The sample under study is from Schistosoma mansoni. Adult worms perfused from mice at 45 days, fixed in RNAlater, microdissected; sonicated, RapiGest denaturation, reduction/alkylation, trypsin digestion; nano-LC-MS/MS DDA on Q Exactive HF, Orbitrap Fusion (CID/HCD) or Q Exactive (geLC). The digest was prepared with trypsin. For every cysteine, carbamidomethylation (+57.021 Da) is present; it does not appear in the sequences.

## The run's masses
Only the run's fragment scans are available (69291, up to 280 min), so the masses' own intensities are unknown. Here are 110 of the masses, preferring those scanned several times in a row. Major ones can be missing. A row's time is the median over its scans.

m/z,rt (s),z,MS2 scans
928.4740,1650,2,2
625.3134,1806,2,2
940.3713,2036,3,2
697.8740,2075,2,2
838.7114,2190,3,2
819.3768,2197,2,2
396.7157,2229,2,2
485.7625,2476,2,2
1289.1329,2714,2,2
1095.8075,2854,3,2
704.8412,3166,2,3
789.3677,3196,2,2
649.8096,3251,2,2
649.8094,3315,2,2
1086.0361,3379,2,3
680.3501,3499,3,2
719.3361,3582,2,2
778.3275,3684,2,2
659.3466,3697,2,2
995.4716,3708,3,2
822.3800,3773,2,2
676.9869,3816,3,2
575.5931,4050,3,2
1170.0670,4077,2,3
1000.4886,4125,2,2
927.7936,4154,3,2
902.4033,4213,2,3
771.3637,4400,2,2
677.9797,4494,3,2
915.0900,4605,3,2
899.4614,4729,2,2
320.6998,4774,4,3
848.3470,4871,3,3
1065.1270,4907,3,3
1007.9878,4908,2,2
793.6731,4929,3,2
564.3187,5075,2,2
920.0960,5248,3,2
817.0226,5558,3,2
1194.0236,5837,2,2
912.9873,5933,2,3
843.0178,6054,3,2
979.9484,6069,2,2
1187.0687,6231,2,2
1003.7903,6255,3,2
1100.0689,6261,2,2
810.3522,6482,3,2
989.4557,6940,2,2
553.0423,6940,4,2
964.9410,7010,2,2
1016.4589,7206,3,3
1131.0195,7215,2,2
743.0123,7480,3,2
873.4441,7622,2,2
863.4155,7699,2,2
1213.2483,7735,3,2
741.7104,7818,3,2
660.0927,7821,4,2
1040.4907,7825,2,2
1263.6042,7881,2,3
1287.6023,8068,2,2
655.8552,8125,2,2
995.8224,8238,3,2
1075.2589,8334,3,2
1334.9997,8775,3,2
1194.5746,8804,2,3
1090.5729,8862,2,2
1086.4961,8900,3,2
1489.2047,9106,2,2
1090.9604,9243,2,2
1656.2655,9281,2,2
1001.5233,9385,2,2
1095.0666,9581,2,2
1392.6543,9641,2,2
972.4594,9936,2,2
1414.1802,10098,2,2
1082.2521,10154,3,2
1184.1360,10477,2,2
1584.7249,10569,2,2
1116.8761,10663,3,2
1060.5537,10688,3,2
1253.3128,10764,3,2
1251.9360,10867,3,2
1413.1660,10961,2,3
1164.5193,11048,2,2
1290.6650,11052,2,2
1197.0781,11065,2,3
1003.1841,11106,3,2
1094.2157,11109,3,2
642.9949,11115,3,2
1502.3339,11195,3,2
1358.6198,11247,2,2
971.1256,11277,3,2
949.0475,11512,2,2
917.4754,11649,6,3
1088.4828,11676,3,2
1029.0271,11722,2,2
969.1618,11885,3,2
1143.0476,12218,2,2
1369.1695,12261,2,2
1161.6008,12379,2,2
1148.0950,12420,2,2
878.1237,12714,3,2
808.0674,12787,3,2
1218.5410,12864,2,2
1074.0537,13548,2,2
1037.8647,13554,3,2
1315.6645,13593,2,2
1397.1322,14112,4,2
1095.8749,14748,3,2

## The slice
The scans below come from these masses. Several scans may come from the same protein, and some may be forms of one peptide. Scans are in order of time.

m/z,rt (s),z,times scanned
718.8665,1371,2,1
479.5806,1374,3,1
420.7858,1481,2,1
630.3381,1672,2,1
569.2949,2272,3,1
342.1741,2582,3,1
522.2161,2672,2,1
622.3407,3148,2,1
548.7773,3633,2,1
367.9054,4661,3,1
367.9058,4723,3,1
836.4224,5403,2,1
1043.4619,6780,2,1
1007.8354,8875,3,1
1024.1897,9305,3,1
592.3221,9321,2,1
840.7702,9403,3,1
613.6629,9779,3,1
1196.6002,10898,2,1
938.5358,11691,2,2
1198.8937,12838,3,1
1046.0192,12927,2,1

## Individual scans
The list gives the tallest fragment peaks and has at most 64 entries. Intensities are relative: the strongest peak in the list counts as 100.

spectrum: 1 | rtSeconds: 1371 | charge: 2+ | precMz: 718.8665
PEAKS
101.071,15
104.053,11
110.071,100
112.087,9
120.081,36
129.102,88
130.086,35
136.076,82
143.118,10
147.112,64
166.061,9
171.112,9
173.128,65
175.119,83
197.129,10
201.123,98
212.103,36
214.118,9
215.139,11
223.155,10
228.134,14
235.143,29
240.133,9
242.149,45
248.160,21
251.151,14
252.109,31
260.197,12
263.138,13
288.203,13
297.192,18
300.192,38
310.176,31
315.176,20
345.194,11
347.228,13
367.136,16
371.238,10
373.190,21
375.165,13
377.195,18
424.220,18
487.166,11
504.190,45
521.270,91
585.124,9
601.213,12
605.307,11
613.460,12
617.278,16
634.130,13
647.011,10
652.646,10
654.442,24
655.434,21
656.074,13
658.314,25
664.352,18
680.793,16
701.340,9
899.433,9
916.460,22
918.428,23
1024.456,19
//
Fragment matches: 147.112: y1, 310.176: y2, 424.220: y3, 521.270: y4, 1024.456: y8, 201.123: b2, 300.192: b3, 916.460: b8, 129.102: y1-H2O, 130.086: y1-NH3, 899.433: b8-NH3, 173.128: a2, 212.103: internal PN, 223.155: internal IH-CO, 251.151: internal IH, 252.109: internal HN, 367.136: internal NHD, 375.165: internal PNY, 504.190: internal HNHD, 110.071: imm(H), 136.076: imm(Y)
Candidate: SLVIHNHDPNYK, 0.99
From: Putative lung seven transmembrane receptor (A0A3Q0KSQ0)

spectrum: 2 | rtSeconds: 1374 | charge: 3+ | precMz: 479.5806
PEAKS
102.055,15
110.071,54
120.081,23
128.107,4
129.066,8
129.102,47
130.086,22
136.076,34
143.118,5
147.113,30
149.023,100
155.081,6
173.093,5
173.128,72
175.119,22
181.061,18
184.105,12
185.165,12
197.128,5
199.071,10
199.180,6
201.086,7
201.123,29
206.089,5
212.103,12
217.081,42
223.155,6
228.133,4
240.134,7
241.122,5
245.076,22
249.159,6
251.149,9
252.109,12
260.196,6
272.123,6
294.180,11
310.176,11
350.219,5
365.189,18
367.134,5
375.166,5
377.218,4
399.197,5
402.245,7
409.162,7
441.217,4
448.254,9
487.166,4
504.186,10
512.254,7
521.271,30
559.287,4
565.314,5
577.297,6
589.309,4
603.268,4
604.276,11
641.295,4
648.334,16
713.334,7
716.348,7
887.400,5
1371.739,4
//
Same neutral mass as scan 1, in a different charge state and at about the same time. Recurring here: that scan's b2, y1, y2 and y4.
Fragment matches: 147.113: y1, 310.176: y2, 521.271: y4, 887.400: y7, 201.123: b2, 129.102: y1-H2O, 130.086: y1-NH3, 173.128: a2, 350.219: internal VIH, 367.134: internal NHD, 375.166: internal PNY, 110.071: imm(H), 136.076: imm(Y)
Candidate: SLVIHNHDPNYK, 0.90
From: Putative lung seven transmembrane receptor (A0A3Q0KSQ0)

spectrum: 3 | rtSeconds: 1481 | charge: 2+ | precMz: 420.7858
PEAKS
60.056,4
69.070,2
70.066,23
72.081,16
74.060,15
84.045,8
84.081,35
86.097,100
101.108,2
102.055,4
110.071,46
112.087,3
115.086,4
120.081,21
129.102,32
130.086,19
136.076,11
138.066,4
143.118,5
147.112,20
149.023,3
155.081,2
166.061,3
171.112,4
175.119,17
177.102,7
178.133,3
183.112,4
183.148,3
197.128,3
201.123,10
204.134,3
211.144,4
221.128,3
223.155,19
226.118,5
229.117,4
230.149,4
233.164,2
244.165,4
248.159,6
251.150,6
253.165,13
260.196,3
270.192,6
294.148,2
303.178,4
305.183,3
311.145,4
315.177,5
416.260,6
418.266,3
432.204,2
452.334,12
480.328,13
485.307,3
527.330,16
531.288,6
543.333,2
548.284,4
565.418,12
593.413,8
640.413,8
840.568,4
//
Fragment matches: 147.112: y1, 248.159: y2, 270.192: b2, 480.328: b4, 593.413: b5, 129.102: y1-H2O, 130.086: y1-NH3, 230.149: y2-H2O, 253.165: b2-NH3, 452.334: a4, 565.418: a5, 840.568: prec, 70.066: imm(P), 74.060: imm(T), 84.081: imm(K-NH3), 86.097: imm(L/I), 101.108: imm(K), 112.087: imm(R-NH3)
Candidate: LRPLLTK, 0.90
From: Prominin (Prom) protein, putative (A0A5K4EMM8)

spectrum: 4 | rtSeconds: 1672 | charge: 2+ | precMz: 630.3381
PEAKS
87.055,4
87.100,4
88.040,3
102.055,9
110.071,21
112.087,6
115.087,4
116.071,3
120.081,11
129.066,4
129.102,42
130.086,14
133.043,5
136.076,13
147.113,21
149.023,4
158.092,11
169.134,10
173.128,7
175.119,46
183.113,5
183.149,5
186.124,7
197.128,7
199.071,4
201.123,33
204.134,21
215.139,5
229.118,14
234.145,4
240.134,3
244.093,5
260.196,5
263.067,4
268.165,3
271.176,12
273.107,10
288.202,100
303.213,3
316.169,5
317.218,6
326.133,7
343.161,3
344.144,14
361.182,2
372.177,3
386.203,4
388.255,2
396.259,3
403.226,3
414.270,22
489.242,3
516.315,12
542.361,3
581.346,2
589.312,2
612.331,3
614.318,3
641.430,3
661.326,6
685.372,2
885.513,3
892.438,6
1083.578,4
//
Fragment matches: 147.113: y1, 204.134: y2, 317.218: y3, 414.270: y4, 542.361: y5, 641.430: y6, 229.118: b2, 129.102: y1-H2O, 130.086: y1-NH3, 186.124: y2-H2O, 396.259: y4-H2O, 201.123: a2, 268.165: internal PIG, 343.161: internal NEV, 87.055: imm(N), 88.040: imm(D), 102.055: imm(E)
Candidate: IDM[Oxidation]NEVKPIGK, 0.98
From: PKS_ER domain-containing protein (A0A5K4F542)

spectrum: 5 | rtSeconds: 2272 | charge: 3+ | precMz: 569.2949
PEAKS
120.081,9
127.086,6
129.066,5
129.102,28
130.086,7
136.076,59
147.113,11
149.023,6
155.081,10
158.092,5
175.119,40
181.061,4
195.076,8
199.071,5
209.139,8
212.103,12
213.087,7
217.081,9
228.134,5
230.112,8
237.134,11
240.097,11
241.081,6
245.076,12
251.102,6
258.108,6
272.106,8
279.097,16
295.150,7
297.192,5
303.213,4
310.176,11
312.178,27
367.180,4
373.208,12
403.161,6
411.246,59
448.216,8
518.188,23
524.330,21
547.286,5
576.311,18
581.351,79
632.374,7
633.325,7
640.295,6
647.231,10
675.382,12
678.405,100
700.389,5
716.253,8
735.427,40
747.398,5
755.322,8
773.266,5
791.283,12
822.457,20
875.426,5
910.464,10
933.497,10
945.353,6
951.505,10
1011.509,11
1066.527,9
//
Fragment matches: 147.113: y1, 303.213: y2, 576.311: y5, 675.382: y6, 237.134: b2, 129.102: y1-H2O, 130.086: y1-NH3, 209.139: a2, 136.076: imm(Y)
Candidate: HVIYGM[Oxidation]SNLVTGDRK, 0.90
From: PKS_ER domain-containing protein (A0A5K4F542)

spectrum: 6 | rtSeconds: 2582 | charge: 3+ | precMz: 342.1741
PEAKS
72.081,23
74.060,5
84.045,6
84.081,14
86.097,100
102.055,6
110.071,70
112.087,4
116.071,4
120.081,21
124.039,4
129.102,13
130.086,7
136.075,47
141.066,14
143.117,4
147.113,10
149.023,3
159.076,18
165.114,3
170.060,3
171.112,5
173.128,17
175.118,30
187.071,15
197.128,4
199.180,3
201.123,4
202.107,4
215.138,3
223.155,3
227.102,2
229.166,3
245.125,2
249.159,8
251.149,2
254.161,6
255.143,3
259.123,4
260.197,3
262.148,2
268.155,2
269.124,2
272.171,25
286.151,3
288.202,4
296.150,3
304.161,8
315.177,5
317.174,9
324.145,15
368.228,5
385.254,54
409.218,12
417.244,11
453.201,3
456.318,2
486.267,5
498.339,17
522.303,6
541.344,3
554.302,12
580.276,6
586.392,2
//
Fragment matches: 175.118: y1, 304.161: y2, 417.244: y3, 554.302: y4, 324.145: b2, 286.151: y2-H2O, 453.201: b3-H2O, 227.102: b3-H2O++, 296.150: a2, 84.045: imm(E-H2O), 86.097: imm(L/I), 102.055: imm(E), 110.071: imm(H), 112.087: imm(R-NH3), 120.081: imm(F)
Candidate: HWFHIER, 0.99
From: PKS_ER domain-containing protein (A0A5K4F542)

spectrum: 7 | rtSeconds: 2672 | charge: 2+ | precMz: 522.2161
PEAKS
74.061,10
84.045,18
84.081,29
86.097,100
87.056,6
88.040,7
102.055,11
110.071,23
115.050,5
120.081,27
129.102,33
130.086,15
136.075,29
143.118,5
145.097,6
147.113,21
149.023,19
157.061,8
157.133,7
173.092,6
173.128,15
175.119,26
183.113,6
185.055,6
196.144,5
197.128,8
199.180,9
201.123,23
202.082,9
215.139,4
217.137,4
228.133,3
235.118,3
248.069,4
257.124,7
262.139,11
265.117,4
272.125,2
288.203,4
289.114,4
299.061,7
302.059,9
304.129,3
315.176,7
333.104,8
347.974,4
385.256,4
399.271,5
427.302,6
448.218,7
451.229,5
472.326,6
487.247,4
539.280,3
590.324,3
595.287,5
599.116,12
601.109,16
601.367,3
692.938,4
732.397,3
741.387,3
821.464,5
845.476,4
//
Fragment matches: 147.113: y1, 262.139: y2, 448.218: y3, 595.287: y4, 202.082: b2, 289.114: b3, 129.102: y1-H2O, 130.086: y1-NH3, 185.055: b2-NH3, 84.081: imm(K-NH3), 87.056: imm(N), 88.040: imm(D), 120.081: imm(F)
Candidate: SNSCFWDK, 0.99
From: Putative lung seven transmembrane receptor (A0A3Q0KSQ0)

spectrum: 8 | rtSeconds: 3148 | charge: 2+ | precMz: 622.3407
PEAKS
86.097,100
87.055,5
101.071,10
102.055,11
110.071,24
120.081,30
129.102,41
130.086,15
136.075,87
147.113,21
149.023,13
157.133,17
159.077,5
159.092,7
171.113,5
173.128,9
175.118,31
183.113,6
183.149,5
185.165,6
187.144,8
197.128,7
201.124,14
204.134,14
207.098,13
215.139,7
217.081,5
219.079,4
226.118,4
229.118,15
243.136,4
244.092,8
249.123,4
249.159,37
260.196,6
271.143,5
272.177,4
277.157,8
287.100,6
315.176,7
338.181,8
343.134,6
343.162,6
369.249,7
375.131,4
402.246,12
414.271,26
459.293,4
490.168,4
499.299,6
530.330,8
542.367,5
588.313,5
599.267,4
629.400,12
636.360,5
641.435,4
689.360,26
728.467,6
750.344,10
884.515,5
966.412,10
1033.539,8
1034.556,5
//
Against scan 4, the neutral mass is about 15.99 Da lighter. Shared peaks include scan 4's b2, y1, y2, y4, y5 and y6.
Fragment matches: 147.113: y1, 204.134: y2, 414.271: y4, 542.367: y5, 641.435: y6, 884.515: y8, 229.118: b2, 129.102: y1-H2O, 130.086: y1-NH3, 201.124: a2, 343.162: internal NEV, 375.131: internal MNE, 86.097: imm(L/I), 87.055: imm(N), 102.055: imm(E)
Candidate: IDMNEVKPIGK, 0.99
From: PKS_ER domain-containing protein (A0A5K4F542)

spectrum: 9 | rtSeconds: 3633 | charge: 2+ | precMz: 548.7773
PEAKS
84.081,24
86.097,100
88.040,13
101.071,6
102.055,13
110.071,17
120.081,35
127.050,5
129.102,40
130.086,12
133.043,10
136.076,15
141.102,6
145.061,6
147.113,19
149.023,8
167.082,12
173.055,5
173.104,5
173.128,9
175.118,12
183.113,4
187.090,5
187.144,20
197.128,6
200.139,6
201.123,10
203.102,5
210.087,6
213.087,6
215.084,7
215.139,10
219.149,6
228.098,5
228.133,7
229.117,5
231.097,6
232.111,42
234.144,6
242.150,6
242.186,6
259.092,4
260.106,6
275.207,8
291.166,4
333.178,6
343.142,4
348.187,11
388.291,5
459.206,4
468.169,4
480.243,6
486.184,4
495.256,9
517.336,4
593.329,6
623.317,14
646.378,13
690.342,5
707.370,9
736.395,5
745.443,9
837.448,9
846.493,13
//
Fragment matches: 147.113: y1, 234.144: y2, 291.166: y3, 348.187: y4, 495.256: y5, 623.317: y7, 736.395: y8, 837.448: y9, 260.106: b2, 129.102: y1-H2O, 130.086: y1-NH3, 343.142: b3-H2O, 133.043: a1, 232.111: a2, 127.050: internal GS-H2O, 145.061: internal GS, 173.128: internal VT-CO, 183.113: internal VT-H2O, 187.144: internal TL-CO, 197.128: internal TL-H2O, 201.123: internal VT, 215.139: internal TL, 242.150: internal LGA, 84.081: imm(K-NH3), 86.097: imm(L/I), 120.081: imm(F)
Candidate: CVTLGAFGGSK, 0.99
From: PKS_ER domain-containing protein (A0A5K4F542)

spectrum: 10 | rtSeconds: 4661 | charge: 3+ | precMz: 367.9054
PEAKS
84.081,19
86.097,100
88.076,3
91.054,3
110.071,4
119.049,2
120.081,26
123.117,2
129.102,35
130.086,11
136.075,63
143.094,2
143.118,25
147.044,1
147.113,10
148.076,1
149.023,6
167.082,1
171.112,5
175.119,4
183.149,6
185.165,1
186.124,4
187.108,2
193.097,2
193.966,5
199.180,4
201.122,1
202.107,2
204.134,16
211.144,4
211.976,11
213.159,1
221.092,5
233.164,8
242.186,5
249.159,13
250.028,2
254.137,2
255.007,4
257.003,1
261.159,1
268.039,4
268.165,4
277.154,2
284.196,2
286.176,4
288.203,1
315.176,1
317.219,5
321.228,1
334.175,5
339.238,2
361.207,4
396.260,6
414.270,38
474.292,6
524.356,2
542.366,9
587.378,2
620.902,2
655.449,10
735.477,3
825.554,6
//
Fragment matches: 147.113: y1, 204.134: y2, 317.219: y3, 414.270: y4, 542.366: y5, 655.449: y6, 825.554: y8, 277.154: b2, 334.175: b3, 129.102: y1-H2O, 130.086: y1-NH3, 186.124: y2-H2O, 187.108: y2-NH3, 396.260: y4-H2O, 249.159: a2, 143.118: internal GI-CO, 171.112: internal GI, 183.149: internal PL-CO, 193.097: internal YG-CO, 211.144: internal PL, 221.092: internal YG, 242.186: internal LK, 268.165: internal PLG, 284.196: internal GIL, 339.238: internal LKP, 84.081: imm(K-NH3), 86.097: imm(L/I), 136.075: imm(Y)
Candidate: LYGILKPLGK, 0.99
From: PKS_ER domain-containing protein (A0A5K4F542)

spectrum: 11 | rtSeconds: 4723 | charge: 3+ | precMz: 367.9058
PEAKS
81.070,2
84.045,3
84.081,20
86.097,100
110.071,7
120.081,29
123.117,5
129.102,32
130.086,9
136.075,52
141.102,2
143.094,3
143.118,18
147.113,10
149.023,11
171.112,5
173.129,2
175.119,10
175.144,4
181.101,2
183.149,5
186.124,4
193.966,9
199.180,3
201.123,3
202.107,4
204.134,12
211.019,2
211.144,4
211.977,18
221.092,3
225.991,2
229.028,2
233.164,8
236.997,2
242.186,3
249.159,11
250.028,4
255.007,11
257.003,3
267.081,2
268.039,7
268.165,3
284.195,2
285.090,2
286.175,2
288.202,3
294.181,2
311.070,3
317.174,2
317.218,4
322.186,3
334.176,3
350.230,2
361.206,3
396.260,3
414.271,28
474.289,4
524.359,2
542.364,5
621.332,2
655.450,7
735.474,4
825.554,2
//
Same precursor as scan 10. Shared peaks include scan 10's b3, y1, y2, y3, y4, y5, y6 and y8.
Fragment matches: 147.113: y1, 204.134: y2, 317.218: y3, 414.271: y4, 542.364: y5, 655.450: y6, 825.554: y8, 334.176: b3, 129.102: y1-H2O, 130.086: y1-NH3, 186.124: y2-H2O, 396.260: y4-H2O, 249.159: a2, 143.118: internal GI-CO, 171.112: internal GI, 183.149: internal PL-CO, 211.144: internal PL, 221.092: internal YG, 242.186: internal LK, 268.165: internal PLG, 284.195: internal GIL, 84.081: imm(K-NH3), 86.097: imm(L/I), 136.075: imm(Y)
Candidate: LYGILKPLGK, 0.99
From: PKS_ER domain-containing protein (A0A5K4F542)

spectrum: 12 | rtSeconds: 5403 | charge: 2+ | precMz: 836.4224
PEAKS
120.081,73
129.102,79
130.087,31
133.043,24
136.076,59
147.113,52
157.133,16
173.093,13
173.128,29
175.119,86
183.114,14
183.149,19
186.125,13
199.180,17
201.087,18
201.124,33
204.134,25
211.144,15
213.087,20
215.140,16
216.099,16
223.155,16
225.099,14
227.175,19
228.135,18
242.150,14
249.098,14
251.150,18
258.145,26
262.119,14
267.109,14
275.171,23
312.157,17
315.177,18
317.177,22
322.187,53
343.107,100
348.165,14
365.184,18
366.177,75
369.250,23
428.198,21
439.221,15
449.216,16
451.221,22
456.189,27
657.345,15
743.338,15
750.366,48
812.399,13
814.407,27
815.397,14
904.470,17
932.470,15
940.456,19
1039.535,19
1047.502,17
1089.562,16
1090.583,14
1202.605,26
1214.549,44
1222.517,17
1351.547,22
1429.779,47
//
Fragment matches: 147.113: y1, 204.134: y2, 275.171: y3, 932.470: y10, 366.177: b3, 940.456: b8, 129.102: y1-H2O, 130.087: y1-NH3, 186.125: y2-H2O, 258.145: y3-NH3, 348.165: b3-H2O, 201.124: a2, 216.099: internal AGS, 242.150: internal LAG, 120.081: imm(F)
Candidate: VEHLNFAEEAGSLAGK, 0.90
From: Disulfide oxidoreductase, putative (A0A3Q0KMX7)

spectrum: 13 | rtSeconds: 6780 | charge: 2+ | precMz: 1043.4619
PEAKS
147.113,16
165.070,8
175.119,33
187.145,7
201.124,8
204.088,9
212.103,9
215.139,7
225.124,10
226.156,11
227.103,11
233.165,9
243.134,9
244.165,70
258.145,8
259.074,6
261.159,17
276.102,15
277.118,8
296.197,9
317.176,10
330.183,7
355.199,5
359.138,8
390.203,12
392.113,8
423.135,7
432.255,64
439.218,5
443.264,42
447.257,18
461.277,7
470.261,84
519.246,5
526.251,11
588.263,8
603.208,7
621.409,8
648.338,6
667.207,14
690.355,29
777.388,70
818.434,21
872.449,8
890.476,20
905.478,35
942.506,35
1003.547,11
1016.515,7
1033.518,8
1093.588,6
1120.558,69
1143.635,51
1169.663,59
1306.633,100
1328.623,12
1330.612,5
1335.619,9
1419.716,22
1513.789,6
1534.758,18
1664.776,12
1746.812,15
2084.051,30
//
Fragment matches: 175.119: y1, 432.255: y4, 648.338: y6, 818.434: y8, 905.478: y9, 1033.518: y10, 1120.558: y11, 1306.633: y12, 1419.716: y13, 1534.758: y14, 276.102: b2, 423.135: b3, 667.207: b5, 1016.515: y10-NH3, 212.103: b2-CH4SO, 259.074: b2-NH3, 359.138: b3-CH4SO, 603.208: b5-CH4SO, 258.145: internal SGL, 392.113: internal M[Oxidation]ED
Candidate: M[Oxidation]QM[Oxidation]EDIWSQSGLTDGVTR, 0.99
From: Putative lung seven transmembrane receptor (A0A3Q0KSQ0)

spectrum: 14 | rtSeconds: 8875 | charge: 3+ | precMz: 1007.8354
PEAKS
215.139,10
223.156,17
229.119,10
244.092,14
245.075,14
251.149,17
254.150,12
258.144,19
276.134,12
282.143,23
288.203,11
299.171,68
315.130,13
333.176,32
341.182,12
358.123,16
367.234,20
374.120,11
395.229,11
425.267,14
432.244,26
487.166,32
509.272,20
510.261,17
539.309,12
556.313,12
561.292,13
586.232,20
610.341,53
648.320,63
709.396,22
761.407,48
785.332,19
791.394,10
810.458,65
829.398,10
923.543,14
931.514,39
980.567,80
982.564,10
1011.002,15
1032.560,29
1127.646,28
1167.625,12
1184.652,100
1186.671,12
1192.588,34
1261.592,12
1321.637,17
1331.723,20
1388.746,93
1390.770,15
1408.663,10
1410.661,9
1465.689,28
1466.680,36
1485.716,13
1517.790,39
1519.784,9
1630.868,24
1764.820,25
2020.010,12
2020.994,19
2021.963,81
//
Fragment matches: 333.176: y3, 432.244: y4, 561.292: y5, 648.320: y6, 761.407: y7, 931.514: y9, 1032.560: y10, 1192.588: y11, 1321.637: y12, 1408.663: y13, 1465.689: y14, 2020.994: y19, 1011.002: y19++, 299.171: b3, 258.144: y2-H2O, 282.143: b3-NH3, 395.229: b4-NH3, 509.272: b5-H2O, 510.261: b5-NH3, 315.130: internal DQA, 556.313: internal PPFTL
Candidate: QGLIDQAM[Oxidation]KPPFTLGSECTGIISEVGEK, 0.90
From: PKS_ER domain-containing protein (A0A5K4F542)

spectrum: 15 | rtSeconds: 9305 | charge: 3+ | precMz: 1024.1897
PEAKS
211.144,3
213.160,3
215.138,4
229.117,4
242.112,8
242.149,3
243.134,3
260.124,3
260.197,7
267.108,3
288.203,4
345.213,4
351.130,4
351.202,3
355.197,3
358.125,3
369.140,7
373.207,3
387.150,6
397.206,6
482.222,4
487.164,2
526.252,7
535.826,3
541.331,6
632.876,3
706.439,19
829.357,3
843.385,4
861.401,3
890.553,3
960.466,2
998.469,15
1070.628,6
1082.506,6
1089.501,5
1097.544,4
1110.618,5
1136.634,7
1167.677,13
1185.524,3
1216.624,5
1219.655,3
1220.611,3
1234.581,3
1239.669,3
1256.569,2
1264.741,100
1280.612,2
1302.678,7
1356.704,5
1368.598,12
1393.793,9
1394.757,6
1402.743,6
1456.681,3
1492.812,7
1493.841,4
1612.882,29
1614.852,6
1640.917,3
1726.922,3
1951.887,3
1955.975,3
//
Fragment matches: 541.331: y5, 1070.628: y9, 535.826: y9++, 1167.677: y10, 1264.741: y11, 632.876: y11++, 1393.793: y12, 1726.922: y15, 387.150: b4-H2O, 373.207: internal STIA, 397.206: internal EPGI, 526.252: internal PGIEE
Candidate: ESSTIAEPGIEETSFVEPPPYLRPPLSK, 0.60
From: Disulfide oxidoreductase, putative (A0A3Q0KMX7), if the peptide is right

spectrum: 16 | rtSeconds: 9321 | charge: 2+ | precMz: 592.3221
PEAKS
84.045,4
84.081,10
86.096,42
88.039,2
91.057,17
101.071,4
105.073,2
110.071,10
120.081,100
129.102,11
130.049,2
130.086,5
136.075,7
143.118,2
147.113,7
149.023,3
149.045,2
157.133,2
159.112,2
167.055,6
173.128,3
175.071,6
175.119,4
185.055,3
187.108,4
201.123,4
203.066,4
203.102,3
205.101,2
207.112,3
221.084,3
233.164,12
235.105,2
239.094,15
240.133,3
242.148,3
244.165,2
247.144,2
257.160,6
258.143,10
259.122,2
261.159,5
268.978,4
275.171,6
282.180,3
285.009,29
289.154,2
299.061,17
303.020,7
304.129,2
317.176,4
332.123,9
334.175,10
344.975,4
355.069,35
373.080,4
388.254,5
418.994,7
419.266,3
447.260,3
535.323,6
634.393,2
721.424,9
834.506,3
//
Fragment matches: 147.113: y1, 275.171: y2, 388.254: y3, 535.323: y4, 634.393: y5, 721.424: y6, 834.506: y7, 203.066: b2, 129.102: y1-H2O, 130.086: y1-NH3, 257.160: y2-H2O, 258.143: y2-NH3, 185.055: b2-H2O, 332.123: b3-H2O, 88.039: a1, 175.071: a2, 159.112: internal SV-CO, 173.128: internal LS-CO, 187.108: internal SV, 201.123: internal LS, 207.112: internal SF-CO, 233.164: internal FL-CO, 235.105: internal SF, 242.148: internal IQ, 247.144: internal VF, 261.159: internal FL, 334.175: internal SVF, 447.260: internal FLSV, 84.045: imm(Q-NH3), 84.081: imm(K-NH3), 86.096: imm(L/I), 101.071: imm(Q), 120.081: imm(F)
Candidate: DSFLSVFIQK, 0.99
From: Putative lung seven transmembrane receptor (A0A3Q0KSQ0)

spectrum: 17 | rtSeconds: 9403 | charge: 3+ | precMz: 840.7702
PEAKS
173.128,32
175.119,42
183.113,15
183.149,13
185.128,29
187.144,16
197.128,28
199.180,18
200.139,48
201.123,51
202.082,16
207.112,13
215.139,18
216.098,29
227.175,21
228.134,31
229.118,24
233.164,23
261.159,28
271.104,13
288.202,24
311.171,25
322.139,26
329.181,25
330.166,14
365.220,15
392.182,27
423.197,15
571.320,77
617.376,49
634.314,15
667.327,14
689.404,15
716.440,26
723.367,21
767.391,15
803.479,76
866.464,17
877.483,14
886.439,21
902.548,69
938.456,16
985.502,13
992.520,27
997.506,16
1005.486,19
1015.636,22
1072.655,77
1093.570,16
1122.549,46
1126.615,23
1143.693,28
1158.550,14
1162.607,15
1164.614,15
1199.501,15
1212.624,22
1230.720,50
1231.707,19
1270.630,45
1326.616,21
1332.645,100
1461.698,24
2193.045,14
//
Fragment matches: 877.483: y7, 992.520: y8, 1332.645: y11, 1461.698: y12, 215.139: b2, 329.181: b3, 197.128: b2-H2O, 311.171: b3-H2O, 187.144: a2
Candidate: LTNIYDILLEPDQDCVTEIKK, 0.90
From: PKS_ER domain-containing protein (A0A5K4F542)

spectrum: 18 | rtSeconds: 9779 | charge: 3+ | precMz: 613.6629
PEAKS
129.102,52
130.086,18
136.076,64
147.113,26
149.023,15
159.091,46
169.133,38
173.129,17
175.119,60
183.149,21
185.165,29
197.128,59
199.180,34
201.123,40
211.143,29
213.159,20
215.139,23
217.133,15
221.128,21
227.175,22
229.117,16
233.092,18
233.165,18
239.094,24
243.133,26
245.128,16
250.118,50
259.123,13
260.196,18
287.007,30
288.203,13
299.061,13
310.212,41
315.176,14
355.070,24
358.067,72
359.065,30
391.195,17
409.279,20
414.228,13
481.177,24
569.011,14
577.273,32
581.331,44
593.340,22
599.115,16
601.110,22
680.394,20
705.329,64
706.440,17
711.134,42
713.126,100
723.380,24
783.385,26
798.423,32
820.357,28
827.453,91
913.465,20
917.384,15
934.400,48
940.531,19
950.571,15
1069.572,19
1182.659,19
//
Fragment matches: 175.119: y1, 391.195: y3, 577.273: y4, 705.329: y6, 581.331: b6, 680.394: b7, 129.102: a2, 159.091: imm(W)
Candidate: VGDPVIVLLNNGAWSER, 0.90
From: PKS_ER domain-containing protein (A0A5K4F542)

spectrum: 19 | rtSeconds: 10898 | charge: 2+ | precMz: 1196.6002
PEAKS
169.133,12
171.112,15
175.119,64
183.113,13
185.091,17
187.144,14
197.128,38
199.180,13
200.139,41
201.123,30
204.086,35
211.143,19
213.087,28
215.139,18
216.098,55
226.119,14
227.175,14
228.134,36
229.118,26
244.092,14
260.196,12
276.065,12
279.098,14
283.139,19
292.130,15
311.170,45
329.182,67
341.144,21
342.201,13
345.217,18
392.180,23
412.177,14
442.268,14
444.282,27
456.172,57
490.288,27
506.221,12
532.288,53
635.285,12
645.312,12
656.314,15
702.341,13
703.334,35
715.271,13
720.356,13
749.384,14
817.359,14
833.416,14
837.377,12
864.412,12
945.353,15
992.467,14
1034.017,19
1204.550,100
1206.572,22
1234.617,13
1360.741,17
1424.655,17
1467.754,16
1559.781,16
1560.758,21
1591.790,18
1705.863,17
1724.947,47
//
Against scan 17, the neutral mass is about 128.10 Da lighter. Recurring here: scan 17's b2 and b3. Moved by the same mass: scan 17's y7 to 749.384 (y6 here), y8 to 864.412 (y7 here), y11 to 1204.550 (y10 here).
Fragment matches: 260.196: y2, 490.288: y4, 749.384: y6, 864.412: y7, 992.467: y8, 1204.550: y10, 215.139: b2, 329.182: b3, 442.268: b4, 720.356: b6, 197.128: b2-H2O, 311.170: b3-H2O, 702.341: b6-H2O, 703.334: b6-NH3, 187.144: a2, 341.144: internal PDQ, 342.201: internal DIL, 392.180: internal IYD, 456.172: internal PDQD, 506.221: internal NIYD, 715.271: internal PDQDCV
Candidate: LTNIYDILLEPDQDCVTEIK, 0.99
From: PKS_ER domain-containing protein (A0A5K4F542)

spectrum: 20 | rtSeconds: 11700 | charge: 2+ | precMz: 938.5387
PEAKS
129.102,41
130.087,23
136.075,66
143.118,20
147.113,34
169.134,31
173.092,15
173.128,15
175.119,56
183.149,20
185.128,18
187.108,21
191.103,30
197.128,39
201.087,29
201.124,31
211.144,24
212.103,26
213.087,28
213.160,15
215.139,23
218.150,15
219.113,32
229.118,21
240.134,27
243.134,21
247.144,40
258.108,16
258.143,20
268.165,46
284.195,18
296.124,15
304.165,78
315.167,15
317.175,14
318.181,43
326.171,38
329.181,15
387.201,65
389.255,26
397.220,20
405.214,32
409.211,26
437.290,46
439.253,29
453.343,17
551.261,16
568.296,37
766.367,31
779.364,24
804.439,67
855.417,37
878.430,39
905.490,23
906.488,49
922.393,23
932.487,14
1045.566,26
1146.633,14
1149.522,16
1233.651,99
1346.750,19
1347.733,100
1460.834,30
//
Fragment matches: 175.119: y1, 804.439: y7, 905.490: y8, 1146.633: y10, 1233.651: y11, 1346.750: y12, 247.144: b2, 304.165: b3, 1460.834: b14, 240.134: internal GSL-H2O, 258.143: internal GSL, 318.181: internal FGI, 329.181: internal LSQ, 405.214: internal FGSL
Candidate: VFGIILSQITPFGSLQR, 0.99
From: Putative lung seven transmembrane receptor (A0A3Q0KSQ0)

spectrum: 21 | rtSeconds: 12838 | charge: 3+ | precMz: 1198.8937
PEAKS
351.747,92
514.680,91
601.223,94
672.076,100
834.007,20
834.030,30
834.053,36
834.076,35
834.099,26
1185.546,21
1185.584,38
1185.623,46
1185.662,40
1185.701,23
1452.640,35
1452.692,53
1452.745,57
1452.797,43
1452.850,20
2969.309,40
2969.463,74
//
Fragment matches: -
Candidate: unassigned

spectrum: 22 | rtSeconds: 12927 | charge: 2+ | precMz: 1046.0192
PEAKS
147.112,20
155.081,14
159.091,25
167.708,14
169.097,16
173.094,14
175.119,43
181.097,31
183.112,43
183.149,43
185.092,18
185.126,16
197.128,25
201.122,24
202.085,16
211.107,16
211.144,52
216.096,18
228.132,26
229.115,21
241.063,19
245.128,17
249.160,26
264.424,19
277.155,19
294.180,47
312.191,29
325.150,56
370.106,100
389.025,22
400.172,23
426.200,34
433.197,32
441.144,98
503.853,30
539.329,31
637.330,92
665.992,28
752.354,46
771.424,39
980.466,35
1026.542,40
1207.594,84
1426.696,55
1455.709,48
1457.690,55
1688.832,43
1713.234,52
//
Fragment matches: 175.119: y1, 637.330: y5, 752.354: y6, 1207.594: y10, 1455.709: y12, 211.107: b2, 325.150: b3, 426.200: b4, 183.112: a2, 294.180: internal TPL-H2O, 312.191: internal TPL
Candidate: [Gln->pyro-Glu]-QVNTPLTFIDNLDEFVSR, 0.90
From: Prominin (Prom) protein, putative (A0A5K4EMM8)

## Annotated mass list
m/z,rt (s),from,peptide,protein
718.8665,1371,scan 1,SLVIHNHDPNYK,Putative lung seven transmembrane receptor (A0A3Q0KSQ0)
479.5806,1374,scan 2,SLVIHNHDPNYK,Putative lung seven transmembrane receptor (A0A3Q0KSQ0)
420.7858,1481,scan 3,LRPLLTK,"Prominin (Prom) protein, putative (A0A5K4EMM8)"
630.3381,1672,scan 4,IDM[Oxidation]NEVKPIGK,PKS_ER domain-containing protein (A0A5K4F542)
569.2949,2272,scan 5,HVIYGM[Oxidation]SNLVTGDRK,PKS_ER domain-containing protein (A0A5K4F542)
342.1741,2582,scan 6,HWFHIER,PKS_ER domain-containing protein (A0A5K4F542)
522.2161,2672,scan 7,SNSCFWDK,Putative lung seven transmembrane receptor (A0A3Q0KSQ0)
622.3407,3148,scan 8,IDMNEVKPIGK,PKS_ER domain-containing protein (A0A5K4F542)
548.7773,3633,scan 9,CVTLGAFGGSK,PKS_ER domain-containing protein (A0A5K4F542)
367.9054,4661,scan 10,LYGILKPLGK,PKS_ER domain-containing protein (A0A5K4F542)
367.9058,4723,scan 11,LYGILKPLGK,PKS_ER domain-containing protein (A0A5K4F542)
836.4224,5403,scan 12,VEHLNFAEEAGSLAGK,"Disulfide oxidoreductase, putative (A0A3Q0KMX7)"
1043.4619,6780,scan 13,M[Oxidation]QM[Oxidation]EDIWSQSGLTDGVTR,Putative lung seven transmembrane receptor (A0A3Q0KSQ0)
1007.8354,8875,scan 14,QGLIDQAM[Oxidation]KPPFTLGSECTGIISEVGEK,PKS_ER domain-containing protein (A0A5K4F542)
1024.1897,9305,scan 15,ESSTIAEPGIEETSFVEPPPYLRPPLSK (uncertain),"Disulfide oxidoreductase, putative (A0A3Q0KMX7), if the peptide is right"
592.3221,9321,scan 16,DSFLSVFIQK,Putative lung seven transmembrane receptor (A0A3Q0KSQ0)
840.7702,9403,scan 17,LTNIYDILLEPDQDCVTEIKK,PKS_ER domain-containing protein (A0A5K4F542)
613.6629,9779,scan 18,VGDPVIVLLNNGAWSER,PKS_ER domain-containing protein (A0A5K4F542)
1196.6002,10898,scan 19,LTNIYDILLEPDQDCVTEIK,PKS_ER domain-containing protein (A0A5K4F542)
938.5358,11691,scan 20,VFGIILSQITPFGSLQR,Putative lung seven transmembrane receptor (A0A3Q0KSQ0)
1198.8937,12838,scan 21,not assigned,-
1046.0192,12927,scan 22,[Gln->pyro-Glu]-QVNTPLTFIDNLDEFVSR,"Prominin (Prom) protein, putative (A0A5K4EMM8)"

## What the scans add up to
- Scans 1, 2, 7, 13, 16 and 20: 5 peptides of Putative lung seven transmembrane receptor (A0A3Q0KSQ0). These scans cover residues 45-54, 82-89, 104-115, 234-250 and 580-597 of its 630 residues.
- Scans 3 and 22: 2 peptides of Prominin (Prom) protein, putative (A0A5K4EMM8). These scans cover residues 647-664 and 737-743 of its 891 residues.
- Scans 4, 5, 6, 8, 9, 10, 11, 14, 17, 18 and 19: 9 peptides of PKS_ER domain-containing protein (A0A5K4F542). These scans cover residues 1687-1697, 1701-1711, 1736-1763, 1769-1785, 1950-1970, 1991-2015 and 2023-2029 of its 2143 residues.